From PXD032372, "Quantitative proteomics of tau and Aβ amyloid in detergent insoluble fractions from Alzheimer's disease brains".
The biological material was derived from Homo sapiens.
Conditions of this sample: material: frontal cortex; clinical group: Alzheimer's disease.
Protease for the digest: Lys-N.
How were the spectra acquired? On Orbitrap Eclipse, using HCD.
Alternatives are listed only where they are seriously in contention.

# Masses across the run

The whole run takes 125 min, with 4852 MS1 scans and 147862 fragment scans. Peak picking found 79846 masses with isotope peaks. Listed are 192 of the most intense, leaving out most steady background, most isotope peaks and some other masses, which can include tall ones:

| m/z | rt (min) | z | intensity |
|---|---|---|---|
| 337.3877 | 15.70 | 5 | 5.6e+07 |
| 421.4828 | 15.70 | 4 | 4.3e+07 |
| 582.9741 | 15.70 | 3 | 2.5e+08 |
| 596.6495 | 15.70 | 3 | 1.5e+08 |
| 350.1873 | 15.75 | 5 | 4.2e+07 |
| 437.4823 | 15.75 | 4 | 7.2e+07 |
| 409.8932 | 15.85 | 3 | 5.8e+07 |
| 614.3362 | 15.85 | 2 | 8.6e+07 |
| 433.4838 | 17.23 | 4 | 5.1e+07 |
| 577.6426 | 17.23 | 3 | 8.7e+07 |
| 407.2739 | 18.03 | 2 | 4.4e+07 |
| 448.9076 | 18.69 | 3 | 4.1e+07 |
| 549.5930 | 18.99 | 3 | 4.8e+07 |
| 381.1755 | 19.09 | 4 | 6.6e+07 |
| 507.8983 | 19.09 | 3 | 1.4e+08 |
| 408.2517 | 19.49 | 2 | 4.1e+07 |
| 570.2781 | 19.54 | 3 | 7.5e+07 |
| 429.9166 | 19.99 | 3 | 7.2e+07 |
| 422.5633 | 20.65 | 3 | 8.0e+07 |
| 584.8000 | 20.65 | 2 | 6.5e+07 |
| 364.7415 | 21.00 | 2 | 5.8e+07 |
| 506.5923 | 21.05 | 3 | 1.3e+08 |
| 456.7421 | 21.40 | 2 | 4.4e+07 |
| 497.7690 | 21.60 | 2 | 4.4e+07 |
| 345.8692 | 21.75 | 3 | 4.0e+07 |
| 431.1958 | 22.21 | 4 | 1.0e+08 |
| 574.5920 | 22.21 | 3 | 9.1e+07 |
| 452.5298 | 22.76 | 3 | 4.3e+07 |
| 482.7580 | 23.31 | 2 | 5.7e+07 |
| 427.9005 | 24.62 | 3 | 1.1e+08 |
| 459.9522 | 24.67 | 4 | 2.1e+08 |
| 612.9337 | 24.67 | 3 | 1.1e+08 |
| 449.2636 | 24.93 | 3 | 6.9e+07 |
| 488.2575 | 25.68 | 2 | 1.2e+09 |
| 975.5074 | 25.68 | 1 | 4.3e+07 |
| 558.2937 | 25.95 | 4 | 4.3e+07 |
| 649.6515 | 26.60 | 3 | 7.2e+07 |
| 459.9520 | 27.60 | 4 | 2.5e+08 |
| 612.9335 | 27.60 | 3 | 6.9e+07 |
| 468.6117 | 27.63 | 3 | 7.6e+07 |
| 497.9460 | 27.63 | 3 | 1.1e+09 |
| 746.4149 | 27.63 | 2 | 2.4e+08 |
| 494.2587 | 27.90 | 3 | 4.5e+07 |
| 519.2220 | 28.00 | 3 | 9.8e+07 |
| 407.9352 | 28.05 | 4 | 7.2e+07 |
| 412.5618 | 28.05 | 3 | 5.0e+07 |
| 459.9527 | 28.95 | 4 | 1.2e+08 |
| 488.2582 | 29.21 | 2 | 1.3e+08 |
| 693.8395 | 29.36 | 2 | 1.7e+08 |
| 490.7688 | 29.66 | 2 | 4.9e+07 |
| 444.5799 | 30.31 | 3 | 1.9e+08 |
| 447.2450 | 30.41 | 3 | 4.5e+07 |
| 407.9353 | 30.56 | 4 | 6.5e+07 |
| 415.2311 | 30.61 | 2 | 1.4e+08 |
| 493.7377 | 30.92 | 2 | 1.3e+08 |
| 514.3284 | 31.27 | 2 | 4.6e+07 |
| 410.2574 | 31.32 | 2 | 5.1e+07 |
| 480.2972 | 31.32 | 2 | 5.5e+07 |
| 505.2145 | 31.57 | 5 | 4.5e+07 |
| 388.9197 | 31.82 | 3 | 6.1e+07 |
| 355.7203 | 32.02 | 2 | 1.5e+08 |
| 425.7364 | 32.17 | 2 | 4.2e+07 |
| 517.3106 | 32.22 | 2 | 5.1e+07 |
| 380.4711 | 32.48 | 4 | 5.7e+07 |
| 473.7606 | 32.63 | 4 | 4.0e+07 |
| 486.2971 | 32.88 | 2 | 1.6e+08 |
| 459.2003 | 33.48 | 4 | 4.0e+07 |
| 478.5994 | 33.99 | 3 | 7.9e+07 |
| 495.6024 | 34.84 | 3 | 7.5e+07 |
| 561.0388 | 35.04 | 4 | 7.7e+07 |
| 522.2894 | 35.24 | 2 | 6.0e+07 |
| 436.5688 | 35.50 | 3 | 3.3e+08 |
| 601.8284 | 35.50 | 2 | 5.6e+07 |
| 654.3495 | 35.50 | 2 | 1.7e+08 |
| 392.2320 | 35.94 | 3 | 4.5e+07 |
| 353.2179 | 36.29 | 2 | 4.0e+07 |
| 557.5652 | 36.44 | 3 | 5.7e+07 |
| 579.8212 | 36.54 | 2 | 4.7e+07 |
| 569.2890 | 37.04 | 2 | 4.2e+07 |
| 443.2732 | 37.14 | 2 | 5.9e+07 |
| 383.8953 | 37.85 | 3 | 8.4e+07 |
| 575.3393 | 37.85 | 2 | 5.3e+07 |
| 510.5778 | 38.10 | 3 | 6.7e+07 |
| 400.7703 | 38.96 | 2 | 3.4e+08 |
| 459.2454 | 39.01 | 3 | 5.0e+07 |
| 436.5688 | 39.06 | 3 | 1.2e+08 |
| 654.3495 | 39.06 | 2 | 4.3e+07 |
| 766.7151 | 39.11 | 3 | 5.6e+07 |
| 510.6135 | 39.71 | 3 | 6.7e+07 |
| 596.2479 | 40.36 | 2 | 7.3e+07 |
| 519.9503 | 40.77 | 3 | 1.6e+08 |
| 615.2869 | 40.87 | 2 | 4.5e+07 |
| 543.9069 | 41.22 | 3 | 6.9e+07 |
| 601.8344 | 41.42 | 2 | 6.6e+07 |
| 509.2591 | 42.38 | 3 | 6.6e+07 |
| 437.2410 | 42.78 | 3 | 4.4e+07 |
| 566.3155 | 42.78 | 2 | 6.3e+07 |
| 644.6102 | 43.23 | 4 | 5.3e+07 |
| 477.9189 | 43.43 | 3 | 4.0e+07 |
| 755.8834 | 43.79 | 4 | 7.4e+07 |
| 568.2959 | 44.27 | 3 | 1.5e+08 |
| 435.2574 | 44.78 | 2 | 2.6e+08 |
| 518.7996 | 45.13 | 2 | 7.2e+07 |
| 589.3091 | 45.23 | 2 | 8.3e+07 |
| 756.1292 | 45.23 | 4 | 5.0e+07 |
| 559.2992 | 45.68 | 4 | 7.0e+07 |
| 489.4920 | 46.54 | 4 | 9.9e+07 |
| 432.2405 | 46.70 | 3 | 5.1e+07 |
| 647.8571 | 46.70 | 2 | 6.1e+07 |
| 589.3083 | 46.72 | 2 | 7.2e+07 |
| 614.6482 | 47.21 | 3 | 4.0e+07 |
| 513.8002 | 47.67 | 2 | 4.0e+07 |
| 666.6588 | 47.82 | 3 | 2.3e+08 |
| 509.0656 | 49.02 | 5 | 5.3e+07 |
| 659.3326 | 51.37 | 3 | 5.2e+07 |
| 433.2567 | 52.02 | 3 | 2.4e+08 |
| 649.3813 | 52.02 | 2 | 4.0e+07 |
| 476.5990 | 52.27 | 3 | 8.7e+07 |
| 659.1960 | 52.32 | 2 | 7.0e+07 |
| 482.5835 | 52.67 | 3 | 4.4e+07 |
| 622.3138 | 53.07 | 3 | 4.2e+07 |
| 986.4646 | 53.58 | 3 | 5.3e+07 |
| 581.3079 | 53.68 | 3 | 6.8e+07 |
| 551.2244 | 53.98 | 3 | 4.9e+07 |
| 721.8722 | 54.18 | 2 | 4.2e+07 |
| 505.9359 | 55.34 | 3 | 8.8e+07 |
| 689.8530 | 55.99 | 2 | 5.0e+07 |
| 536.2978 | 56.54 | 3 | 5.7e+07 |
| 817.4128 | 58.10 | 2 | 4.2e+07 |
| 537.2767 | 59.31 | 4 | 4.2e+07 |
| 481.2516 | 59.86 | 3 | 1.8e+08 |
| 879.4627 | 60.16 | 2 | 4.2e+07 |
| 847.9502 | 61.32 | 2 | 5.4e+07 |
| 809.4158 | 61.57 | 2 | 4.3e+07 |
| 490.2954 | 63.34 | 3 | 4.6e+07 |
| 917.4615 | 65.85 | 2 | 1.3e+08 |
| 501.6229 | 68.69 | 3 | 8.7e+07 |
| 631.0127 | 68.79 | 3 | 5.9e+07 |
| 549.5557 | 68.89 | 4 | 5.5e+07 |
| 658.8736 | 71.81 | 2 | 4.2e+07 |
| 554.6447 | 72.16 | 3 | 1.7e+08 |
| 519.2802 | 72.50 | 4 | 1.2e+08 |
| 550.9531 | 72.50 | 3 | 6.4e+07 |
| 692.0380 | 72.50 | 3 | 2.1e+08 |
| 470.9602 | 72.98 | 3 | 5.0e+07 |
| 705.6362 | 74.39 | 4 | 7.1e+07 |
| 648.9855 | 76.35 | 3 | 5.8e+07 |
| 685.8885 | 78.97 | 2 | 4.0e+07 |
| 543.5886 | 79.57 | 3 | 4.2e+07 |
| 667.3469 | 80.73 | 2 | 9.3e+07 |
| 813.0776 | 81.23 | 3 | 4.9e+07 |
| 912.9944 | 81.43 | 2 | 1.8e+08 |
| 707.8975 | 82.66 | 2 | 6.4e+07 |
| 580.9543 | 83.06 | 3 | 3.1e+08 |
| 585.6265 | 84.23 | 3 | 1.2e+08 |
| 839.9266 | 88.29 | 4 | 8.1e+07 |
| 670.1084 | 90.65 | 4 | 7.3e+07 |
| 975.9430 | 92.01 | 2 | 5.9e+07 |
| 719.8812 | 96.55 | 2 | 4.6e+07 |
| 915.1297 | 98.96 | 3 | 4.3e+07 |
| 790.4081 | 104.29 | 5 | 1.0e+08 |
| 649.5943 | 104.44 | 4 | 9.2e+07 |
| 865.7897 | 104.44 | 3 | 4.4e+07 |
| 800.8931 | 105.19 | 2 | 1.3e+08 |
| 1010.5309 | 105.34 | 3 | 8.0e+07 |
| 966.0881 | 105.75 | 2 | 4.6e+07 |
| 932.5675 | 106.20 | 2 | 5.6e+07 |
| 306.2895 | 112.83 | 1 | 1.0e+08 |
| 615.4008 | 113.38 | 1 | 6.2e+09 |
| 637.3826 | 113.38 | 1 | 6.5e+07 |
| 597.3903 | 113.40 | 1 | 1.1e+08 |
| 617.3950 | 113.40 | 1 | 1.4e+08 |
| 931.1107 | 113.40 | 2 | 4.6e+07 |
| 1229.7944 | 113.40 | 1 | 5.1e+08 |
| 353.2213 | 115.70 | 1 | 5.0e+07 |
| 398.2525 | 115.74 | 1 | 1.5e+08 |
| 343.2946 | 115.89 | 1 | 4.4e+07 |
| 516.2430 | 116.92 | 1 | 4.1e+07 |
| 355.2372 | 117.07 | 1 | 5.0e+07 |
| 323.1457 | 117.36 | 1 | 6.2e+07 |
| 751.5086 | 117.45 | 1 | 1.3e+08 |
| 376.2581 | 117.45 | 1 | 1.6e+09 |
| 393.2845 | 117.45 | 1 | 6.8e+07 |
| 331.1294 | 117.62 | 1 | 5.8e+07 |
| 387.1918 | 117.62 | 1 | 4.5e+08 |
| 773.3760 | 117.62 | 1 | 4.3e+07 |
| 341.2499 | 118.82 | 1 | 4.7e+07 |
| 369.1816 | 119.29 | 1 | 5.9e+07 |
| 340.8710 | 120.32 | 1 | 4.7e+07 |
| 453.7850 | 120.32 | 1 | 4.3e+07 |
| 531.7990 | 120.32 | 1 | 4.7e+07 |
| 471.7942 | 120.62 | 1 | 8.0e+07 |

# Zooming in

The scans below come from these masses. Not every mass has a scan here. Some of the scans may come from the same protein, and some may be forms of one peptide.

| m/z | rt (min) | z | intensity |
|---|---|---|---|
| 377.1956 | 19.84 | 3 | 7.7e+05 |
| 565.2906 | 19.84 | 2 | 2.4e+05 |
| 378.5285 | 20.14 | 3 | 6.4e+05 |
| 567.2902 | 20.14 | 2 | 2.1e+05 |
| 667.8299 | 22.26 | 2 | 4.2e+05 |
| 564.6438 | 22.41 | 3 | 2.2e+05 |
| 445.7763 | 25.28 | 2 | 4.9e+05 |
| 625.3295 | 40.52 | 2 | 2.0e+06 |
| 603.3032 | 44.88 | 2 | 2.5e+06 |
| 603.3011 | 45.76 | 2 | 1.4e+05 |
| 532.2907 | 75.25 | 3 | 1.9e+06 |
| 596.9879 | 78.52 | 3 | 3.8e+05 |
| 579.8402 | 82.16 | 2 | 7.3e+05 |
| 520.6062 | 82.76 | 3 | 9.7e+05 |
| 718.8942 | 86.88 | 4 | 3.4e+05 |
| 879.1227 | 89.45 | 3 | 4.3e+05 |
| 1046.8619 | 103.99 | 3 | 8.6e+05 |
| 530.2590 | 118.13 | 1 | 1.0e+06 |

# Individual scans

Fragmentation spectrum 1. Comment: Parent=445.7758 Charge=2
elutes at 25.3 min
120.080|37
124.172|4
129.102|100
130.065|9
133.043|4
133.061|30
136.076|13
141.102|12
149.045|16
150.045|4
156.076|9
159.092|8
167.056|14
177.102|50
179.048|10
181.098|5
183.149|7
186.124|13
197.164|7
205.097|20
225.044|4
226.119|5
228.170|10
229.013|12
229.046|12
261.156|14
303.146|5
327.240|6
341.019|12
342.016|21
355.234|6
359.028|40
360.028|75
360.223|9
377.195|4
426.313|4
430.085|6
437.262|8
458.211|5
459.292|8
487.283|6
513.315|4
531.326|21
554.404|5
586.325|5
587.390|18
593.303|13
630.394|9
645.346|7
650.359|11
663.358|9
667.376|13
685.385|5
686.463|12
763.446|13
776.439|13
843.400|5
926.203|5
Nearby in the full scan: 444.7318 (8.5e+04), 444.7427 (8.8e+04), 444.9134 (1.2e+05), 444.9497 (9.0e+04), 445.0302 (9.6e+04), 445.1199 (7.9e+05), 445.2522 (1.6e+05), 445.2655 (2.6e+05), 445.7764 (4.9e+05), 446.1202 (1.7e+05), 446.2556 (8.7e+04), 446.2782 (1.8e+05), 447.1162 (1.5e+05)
First choice: GFVKVVKN [0.99]
Protein: Large ribosomal subunit protein uL18 (RPL5, P46777)
Labelled peaks:
- 177.10: a2
- 120.08: Imm-F
- 133.06: y1
- 531.33: b5
- 205.10: b2
- 587.39: y5
- 261.16: y2
- 686.46: y6
- 360.22: y3
- 630.39: b6
- 437.26: parent-NH3++
- 459.29: y4
- 327.24: internal VKV
- 513.32: b5-H2O

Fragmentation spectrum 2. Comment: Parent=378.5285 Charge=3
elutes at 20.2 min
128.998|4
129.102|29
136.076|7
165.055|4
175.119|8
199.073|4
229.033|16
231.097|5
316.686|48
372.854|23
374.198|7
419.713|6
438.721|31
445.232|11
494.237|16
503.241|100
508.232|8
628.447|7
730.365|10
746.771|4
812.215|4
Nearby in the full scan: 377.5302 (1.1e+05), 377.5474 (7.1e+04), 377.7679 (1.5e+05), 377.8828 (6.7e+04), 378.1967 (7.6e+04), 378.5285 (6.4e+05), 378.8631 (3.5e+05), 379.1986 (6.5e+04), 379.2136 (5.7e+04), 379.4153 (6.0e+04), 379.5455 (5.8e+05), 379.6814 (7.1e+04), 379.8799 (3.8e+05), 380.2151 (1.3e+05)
First choice: KEEDGLRMR [0.99]
Protein: Vesicle-associated membrane protein-associated protein B/C (VAPB, O95292)
Labelled peaks:
- 503.24: y8++
- 316.69: y5++
- 438.72: y7++
- 372.85: parent-NH3+++
- 494.24: y8-H2O++
- 445.23: y3-NH3
- 730.37: y6-NH3
- 175.12: y1
- 374.20: y6++

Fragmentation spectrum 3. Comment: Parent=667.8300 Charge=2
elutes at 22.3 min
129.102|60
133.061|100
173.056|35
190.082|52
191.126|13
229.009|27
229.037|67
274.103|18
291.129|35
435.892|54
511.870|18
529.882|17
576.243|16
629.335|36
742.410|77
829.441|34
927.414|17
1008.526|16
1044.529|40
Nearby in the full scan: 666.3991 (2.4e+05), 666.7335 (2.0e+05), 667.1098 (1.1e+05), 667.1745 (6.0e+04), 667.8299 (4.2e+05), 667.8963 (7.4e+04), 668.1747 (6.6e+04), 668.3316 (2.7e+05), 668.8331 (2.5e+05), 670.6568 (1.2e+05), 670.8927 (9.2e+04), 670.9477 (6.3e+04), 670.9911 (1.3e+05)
First choice: KATAEQISSQTGN [0.99]
Protein: 2,4-dienoyl-CoA reductase [(3E)-enoyl-CoA-producing], mitochondrial (DECR1, Q16698)
Labelled peaks:
- 133.06: y1
- 742.41: b7
- 190.08: y2
- 1044.53: b10
- 291.13: y3
- 173.06: y2-NH3
- 829.44: b8
- 274.10: y3-NH3

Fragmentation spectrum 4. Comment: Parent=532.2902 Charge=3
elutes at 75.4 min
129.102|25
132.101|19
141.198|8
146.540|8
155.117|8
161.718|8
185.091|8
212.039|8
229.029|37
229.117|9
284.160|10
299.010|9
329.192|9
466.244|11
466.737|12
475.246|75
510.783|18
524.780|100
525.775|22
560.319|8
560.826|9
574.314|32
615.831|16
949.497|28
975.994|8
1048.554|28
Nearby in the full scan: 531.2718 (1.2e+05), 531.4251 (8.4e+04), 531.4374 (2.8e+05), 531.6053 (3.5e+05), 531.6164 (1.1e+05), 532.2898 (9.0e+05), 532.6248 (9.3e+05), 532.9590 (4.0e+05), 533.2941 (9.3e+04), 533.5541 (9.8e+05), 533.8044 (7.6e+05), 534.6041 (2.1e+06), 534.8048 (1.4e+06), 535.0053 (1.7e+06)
First choice: KFRGPFTDVVTTNL [0.90]
Protein: Vesicle-associated membrane protein-associated protein B/C (VAPB, O95292)
Labelled peaks:
- 524.78: b9++
- 475.25: b8++
- 574.31: b10++
- 1048.55: b9
- 132.10: y1
- 615.83: b11-H2O++
- 466.74: b8-NH3++
- 466.24: b8-H2O++
- 229.12: y2-NH3

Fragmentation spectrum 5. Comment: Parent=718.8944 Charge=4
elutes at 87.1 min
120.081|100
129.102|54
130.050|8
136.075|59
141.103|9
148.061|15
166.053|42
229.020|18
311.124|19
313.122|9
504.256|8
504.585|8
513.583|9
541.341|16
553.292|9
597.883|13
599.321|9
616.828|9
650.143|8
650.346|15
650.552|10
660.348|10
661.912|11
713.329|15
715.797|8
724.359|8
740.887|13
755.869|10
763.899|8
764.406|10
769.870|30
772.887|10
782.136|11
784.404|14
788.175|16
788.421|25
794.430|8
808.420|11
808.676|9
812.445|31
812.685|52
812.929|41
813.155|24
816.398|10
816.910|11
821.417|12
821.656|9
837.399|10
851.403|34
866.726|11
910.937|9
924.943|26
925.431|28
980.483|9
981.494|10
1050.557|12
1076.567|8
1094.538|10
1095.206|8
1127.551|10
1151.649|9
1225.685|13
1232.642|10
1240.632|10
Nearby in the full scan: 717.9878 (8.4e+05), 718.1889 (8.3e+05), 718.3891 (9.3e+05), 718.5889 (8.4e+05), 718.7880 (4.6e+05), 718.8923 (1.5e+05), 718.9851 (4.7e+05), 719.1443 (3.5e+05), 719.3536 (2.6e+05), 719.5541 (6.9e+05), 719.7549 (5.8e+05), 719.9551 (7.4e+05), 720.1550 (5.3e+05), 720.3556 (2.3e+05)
First choice: KILRQTEVLLQPNPSARVEEFLYE [0.90]
Protein: Endophilin-B2 (SH3GLB2, Q9NR46)
Labelled peaks:
- 120.08: Imm-F
- 136.08: Imm-Y
- 311.12: y2
- 541.34: b9++
- 148.06: y1
- 597.88: b10++
- 661.91: b11++
- 1151.65: b20++
- 130.05: y1-H2O

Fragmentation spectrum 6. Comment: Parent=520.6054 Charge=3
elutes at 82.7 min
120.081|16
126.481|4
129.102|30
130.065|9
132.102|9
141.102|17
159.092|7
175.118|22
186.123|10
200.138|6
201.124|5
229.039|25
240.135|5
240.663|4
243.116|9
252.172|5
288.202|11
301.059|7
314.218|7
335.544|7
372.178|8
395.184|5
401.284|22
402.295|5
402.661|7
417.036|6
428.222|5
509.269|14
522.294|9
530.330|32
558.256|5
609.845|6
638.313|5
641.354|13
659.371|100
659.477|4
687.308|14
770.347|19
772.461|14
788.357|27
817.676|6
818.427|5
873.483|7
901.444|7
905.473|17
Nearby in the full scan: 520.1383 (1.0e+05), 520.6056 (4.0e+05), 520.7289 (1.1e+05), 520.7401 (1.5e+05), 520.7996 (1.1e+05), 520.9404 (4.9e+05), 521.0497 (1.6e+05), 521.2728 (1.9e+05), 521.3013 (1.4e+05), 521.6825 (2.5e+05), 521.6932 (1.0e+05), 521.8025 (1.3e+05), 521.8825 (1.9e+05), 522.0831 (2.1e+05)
First choice: KEQWDTIEELIR [0.99]
Protein: 2,4-dienoyl-CoA reductase [(3E)-enoyl-CoA-producing], mitochondrial (DECR1, Q16698)
Labelled peaks:
- 659.37: y5
- 530.33: y4
- 788.36: b6
- 175.12: y1
- 401.28: y3
- 770.35: b6-H2O
- 687.31: b5
- 772.46: y6
- 641.35: y5-H2O
- 288.20: y2
- 372.18: internal IEE
- 901.44: b7
- 159.09: Imm-W
- 240.14: b2-H2O

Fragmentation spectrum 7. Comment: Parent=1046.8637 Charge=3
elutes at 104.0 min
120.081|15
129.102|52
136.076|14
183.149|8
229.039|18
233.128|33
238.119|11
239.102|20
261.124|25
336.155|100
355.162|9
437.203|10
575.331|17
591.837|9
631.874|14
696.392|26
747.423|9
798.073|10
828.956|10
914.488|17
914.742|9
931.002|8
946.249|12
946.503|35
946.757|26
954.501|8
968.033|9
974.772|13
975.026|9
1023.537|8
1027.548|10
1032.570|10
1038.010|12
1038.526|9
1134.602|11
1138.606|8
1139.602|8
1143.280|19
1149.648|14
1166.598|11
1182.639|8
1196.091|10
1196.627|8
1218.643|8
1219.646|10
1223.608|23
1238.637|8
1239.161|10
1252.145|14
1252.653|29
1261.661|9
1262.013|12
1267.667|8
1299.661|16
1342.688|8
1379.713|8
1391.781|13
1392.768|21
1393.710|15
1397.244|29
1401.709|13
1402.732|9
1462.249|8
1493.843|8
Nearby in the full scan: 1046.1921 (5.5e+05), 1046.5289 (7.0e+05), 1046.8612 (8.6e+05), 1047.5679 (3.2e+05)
First choice: KVPSRVTNGELLAQYMADAASELGPTTPYG selected as M+2 [0.55]
Protein: Endophilin-B2 (SH3GLB2, Q9NR46), if the peptide is right
Labelled peaks:
- 336.16: y3
- 239.10: y2
- 136.08: Imm-Y
- 437.20: y4
- 828.96: b15++
- 747.42: b14++
- 1493.84: b14

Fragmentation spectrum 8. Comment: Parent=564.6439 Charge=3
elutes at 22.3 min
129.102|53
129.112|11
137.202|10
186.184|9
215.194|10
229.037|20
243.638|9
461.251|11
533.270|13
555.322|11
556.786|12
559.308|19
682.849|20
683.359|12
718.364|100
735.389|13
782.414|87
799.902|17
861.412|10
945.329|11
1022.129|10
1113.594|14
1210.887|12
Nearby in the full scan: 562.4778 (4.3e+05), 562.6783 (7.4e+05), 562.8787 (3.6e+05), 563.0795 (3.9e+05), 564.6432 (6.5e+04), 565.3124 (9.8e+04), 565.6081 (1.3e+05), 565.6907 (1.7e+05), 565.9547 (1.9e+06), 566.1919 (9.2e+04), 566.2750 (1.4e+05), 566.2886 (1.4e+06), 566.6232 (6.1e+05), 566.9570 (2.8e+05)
First choice: KKASFLRAQERAAES [0.90]
Protein: Large ribosomal subunit protein uL18 (RPL5, P46777)
Labelled peaks:
- 718.36: y13++
- 782.41: y14++
- 129.10: b2++
- 682.85: y12++
- 533.27: y5
- 556.79: y10-H2O++
- 129.11: Imm-R
- 861.41: y8

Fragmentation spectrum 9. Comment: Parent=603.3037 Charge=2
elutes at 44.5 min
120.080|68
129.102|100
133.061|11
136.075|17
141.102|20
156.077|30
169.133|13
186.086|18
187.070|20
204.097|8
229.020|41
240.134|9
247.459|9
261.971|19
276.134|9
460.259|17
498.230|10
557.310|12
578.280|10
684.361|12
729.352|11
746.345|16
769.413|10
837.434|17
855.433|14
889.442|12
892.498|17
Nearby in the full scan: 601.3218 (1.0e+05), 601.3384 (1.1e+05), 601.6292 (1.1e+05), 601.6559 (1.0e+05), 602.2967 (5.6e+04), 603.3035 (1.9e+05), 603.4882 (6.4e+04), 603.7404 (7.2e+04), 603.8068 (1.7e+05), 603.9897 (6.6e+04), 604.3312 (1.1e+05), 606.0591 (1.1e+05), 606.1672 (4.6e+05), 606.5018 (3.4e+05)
First choice: KAM(+15.99)LPPNSFQG [0.90]
Protein: 2,4-dienoyl-CoA reductase [(3E)-enoyl-CoA-producing], mitochondrial (DECR1, Q16698)
Labelled peaks:
- 120.08: Imm-F
- 187.07: y2-NH3
- 186.09: y2-H2O
- 460.26: b4
- 837.43: b8-H2O
- 746.35: y7
- 855.43: b8
- 557.31: b5
- 204.10: y2

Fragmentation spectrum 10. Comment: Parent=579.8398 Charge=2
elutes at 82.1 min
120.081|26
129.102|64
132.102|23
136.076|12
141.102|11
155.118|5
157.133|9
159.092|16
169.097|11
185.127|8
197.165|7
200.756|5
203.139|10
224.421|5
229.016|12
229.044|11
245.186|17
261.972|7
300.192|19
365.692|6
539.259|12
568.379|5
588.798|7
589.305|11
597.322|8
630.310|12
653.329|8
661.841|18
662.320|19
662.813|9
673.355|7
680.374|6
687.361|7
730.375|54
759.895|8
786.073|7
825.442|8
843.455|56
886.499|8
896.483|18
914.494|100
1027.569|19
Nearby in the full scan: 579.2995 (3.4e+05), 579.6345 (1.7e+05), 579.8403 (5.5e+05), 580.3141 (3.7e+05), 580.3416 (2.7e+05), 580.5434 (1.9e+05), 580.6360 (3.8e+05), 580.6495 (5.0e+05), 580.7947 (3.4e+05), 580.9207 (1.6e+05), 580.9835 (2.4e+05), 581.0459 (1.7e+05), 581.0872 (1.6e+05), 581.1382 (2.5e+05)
First choice: KGTDTVAGLALI [0.90]
Protein: Nicotinamide phosphoribosyltransferase (NAMPT, P43490)
Labelled peaks:
- 914.49: b10
- 843.46: b9
- 730.38: b8
- 132.10: y1
- 1027.57: b11
- 896.48: b10-H2O
- 245.19: y2
- 169.10: b2-NH3
- 157.13: internal LA-CO
- 886.50: a10
- 825.44: b9-H2O
- 185.13: internal LA
- 673.36: b7
- 365.69: b8++

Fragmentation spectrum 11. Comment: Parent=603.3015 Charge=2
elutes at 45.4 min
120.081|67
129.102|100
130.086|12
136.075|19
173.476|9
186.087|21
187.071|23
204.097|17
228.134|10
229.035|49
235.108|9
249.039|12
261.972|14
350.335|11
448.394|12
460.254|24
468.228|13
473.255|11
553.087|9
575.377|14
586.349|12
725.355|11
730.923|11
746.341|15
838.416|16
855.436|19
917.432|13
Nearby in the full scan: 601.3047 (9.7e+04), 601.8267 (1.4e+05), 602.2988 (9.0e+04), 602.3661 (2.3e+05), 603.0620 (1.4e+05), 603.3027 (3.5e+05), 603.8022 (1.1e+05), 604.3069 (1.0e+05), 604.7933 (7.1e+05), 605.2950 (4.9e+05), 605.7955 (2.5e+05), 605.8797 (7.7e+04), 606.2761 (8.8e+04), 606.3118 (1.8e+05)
The same precursor as scan 9. Recurring here: that scan's b4, b8, y2 and y7.
First choice: KAM(+15.99)LPPNSFQG [0.90]
Protein: 2,4-dienoyl-CoA reductase [(3E)-enoyl-CoA-producing], mitochondrial (DECR1, Q16698)
Labelled peaks:
- 120.08: Imm-F
- 460.25: b4
- 187.07: y2-NH3
- 186.09: y2-H2O
- 855.44: b8
- 204.10: y2
- 838.42: b8-NH3
- 746.34: y7

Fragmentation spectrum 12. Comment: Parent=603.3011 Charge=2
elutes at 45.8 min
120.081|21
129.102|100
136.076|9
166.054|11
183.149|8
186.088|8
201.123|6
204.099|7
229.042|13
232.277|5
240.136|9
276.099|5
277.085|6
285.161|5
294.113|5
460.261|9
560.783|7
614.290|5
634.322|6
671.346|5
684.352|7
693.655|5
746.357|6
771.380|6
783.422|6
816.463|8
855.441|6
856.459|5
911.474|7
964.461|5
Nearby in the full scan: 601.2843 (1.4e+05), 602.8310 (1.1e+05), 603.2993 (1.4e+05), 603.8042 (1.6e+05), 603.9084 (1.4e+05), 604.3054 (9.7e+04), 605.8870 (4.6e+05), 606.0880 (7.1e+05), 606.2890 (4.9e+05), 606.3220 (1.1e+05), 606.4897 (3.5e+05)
Same precursor as scan 11 and at about the same time. The peaks in common include scan 11's b4, b8, y2 and y7.
First choice: KAM(+15.99)LPPNSFQG [0.80]
Protein: 2,4-dienoyl-CoA reductase [(3E)-enoyl-CoA-producing], mitochondrial (DECR1, Q16698), if the peptide is right
Labelled peaks:
- 120.08: Imm-F
- 460.26: b4
- 186.09: y2-H2O
- 204.10: y2
- 746.36: y7
- 855.44: b8

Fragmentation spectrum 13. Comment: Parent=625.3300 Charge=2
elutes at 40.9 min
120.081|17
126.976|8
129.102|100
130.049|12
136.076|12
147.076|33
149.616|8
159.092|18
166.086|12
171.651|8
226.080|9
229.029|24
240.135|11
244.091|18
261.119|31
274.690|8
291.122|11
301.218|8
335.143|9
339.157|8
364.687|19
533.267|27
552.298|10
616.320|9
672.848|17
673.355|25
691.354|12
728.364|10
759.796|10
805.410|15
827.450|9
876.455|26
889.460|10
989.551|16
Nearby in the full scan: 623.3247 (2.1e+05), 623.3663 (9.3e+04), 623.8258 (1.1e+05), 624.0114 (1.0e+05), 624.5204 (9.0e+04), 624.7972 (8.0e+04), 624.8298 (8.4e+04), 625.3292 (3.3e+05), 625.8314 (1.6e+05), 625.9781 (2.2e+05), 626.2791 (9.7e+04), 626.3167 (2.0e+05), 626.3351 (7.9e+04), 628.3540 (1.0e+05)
First choice: KQYTGINAINQ [0.90]
Protein: Actin-related protein 3B (ACTR3B, Q9P1U1) (or a close relative)
Labelled peaks:
- 147.08: y1
- 261.12: y2
- 876.46: b8
- 673.36: b6-H2O
- 244.09: y2-NH3
- 989.55: b9
- 805.41: b7
- 130.05: y1-NH3
- 136.08: Imm-Y
- 240.14: b2-NH3
- 552.30: b10++
- 616.32: parent-H2O++

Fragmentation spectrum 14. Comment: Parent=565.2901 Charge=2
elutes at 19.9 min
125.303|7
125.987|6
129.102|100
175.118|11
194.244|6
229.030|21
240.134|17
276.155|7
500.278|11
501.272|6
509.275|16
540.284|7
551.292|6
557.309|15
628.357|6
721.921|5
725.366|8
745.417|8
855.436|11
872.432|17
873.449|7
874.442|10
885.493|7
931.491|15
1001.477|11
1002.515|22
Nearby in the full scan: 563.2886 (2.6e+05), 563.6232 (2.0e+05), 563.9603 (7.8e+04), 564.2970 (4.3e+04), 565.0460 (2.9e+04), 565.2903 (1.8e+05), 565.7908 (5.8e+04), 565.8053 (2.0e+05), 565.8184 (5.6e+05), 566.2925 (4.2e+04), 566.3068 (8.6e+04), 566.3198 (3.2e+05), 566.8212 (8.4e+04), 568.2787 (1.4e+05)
First choice: KEFNAEVHR [0.99]
Protein: Large ribosomal subunit protein uL18 (RPL5, P46777)
Labelled peaks:
- 872.43: y7
- 240.13: b2-H2O
- 175.12: y1
- 1001.48: y8
- 725.37: y6
- 540.28: y4
Another precursor seems to contribute: KAWGGKKENL/2 at m/z 565.82, with b6 628.36, y7 745.42, b8 885.49, y8 931.49

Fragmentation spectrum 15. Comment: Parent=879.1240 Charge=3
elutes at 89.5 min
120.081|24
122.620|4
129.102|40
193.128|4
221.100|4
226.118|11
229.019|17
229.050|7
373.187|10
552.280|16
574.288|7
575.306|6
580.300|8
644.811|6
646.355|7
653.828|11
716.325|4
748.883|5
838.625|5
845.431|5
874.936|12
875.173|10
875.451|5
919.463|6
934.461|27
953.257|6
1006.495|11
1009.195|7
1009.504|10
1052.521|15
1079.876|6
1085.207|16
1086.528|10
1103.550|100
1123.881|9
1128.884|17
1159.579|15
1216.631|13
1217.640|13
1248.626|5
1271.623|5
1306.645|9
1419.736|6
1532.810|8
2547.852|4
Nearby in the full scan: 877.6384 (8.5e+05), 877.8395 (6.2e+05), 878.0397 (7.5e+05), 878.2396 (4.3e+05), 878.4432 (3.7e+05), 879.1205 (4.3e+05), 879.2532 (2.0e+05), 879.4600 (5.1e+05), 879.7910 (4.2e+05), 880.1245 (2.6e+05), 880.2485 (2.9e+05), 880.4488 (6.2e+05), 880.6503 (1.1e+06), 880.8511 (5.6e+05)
First choice: KLGYAGNTEPQFIIPSC(+57.02)IAIRESA [0.90]
Protein: Actin-related protein 3B (ACTR3B, Q9P1U1)
Labelled peaks:
- 1103.55: y10
- 934.46: b9
- 120.08: Imm-F
- 552.28: y10++
- 1159.58: b11
- 1217.64: y11 M+1
- 1216.63: y11
- 1006.50: y9
- 226.12: internal PQ
- 653.83: b12++
- 1086.53: y10-NH3
- 373.19: internal PQF
- 1306.65: b12
- 1532.81: b14
- 580.30: b11++
- 646.36: y6
- 919.46: y8
- 644.81: b12-H2O++
- 575.31: y5
- 1419.74: b13

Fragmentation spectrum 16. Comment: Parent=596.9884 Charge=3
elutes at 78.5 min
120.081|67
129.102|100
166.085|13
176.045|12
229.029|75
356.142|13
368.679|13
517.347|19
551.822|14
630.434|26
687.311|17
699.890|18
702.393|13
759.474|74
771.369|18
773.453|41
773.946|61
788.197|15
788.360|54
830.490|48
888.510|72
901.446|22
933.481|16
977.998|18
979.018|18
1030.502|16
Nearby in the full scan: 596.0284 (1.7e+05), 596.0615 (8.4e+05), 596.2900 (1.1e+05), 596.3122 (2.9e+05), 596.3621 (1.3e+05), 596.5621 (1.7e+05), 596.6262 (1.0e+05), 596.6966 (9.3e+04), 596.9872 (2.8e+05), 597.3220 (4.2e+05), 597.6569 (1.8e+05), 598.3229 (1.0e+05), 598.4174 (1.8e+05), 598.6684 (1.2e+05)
Against scan 6, the neutral mass is about 229.15 Da heavier. Shared peaks include that scan's b5, b6 and b7. Moved by the same mass: that scan's y2 to 517.35 (y4 here), y3 to 630.43 (y5 here), y4 to 759.47 (y6 here), y5 to 888.51 (y7 here).
First choice: KEQWDTIEELIRKT [0.99]
Protein: 2,4-dienoyl-CoA reductase [(3E)-enoyl-CoA-producing], mitochondrial (DECR1, Q16698)
Labelled peaks:
- 759.47: y6
- 888.51: y7
- 788.36: b6
- 630.43: y5
- 901.45: b7
- 517.35: y4
- 687.31: b5
- 1030.50: b8
- 551.82: y9++
- 702.39: y11++

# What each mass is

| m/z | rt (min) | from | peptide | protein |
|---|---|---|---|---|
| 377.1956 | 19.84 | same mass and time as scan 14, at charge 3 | KEFNAEVHR | RPL5 |
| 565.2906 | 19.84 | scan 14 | KEFNAEVHR | RPL5 |
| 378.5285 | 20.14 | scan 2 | KEEDGLRMR | VAPB |
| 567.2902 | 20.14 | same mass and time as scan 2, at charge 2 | KEEDGLRMR | VAPB |
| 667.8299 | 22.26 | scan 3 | KATAEQISSQTGN | DECR1 |
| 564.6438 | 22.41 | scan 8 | KKASFLRAQERAAES | RPL5 |
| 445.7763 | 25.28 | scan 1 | GFVKVVKN | RPL5 |
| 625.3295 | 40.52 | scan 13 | KQYTGINAINQ | ACTR3B (or a close relative) |
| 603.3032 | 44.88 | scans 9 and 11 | KAM(+15.99)LPPNSFQG | DECR1 |
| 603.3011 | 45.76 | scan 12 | KAM(+15.99)LPPNSFQG (uncertain) | DECR1, if the peptide is right |
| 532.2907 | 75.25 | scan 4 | KFRGPFTDVVTTNL | VAPB |
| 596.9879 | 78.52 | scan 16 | KEQWDTIEELIRKT | DECR1 |
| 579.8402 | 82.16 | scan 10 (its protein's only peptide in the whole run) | KGTDTVAGLALI | NAMPT (rests on one peptide) |
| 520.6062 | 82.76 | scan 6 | KEQWDTIEELIR | DECR1 |
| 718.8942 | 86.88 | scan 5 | KILRQTEVLLQPNPSARVEEFLYE | SH3GLB2 |
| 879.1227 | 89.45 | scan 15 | KLGYAGNTEPQFIIPSC(+57.02)IAIRESA | ACTR3B |
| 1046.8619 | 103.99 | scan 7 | KVPSRVTNGELLAQYMADAASELGPTTPYG selected as M+2 (uncertain) | SH3GLB2, if the peptide is right |
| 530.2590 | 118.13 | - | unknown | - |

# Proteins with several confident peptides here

- Scans 1, 8 and 14: 3 peptides of Large ribosomal subunit protein uL18 (RPL5, P46777). These scans cover residues 2-9, 188-196 and 283-297 of its 297 residues.
- Scans 2 and 4: 2 peptides of Vesicle-associated membrane protein-associated protein B/C (VAPB, O95292). These scans cover residues 17-30 and 191-199 of its 243 residues.
- Scans 3, 6, 9, 11 and 16: 4 peptides of 2,4-dienoyl-CoA reductase [(3E)-enoyl-CoA-producing], mitochondrial (DECR1, Q16698). These scans cover residues 49-59, 97-109 and 319-332 of its 335 residues. Scan 12 may belong here too.
- Scans 13 and 15: 2 peptides of Actin-related protein 3B (ACTR3B, Q9P1U1). These scans cover residues 18-41 and 254-264 of its 418 residues. 1 of the peptides could also come from a close relative.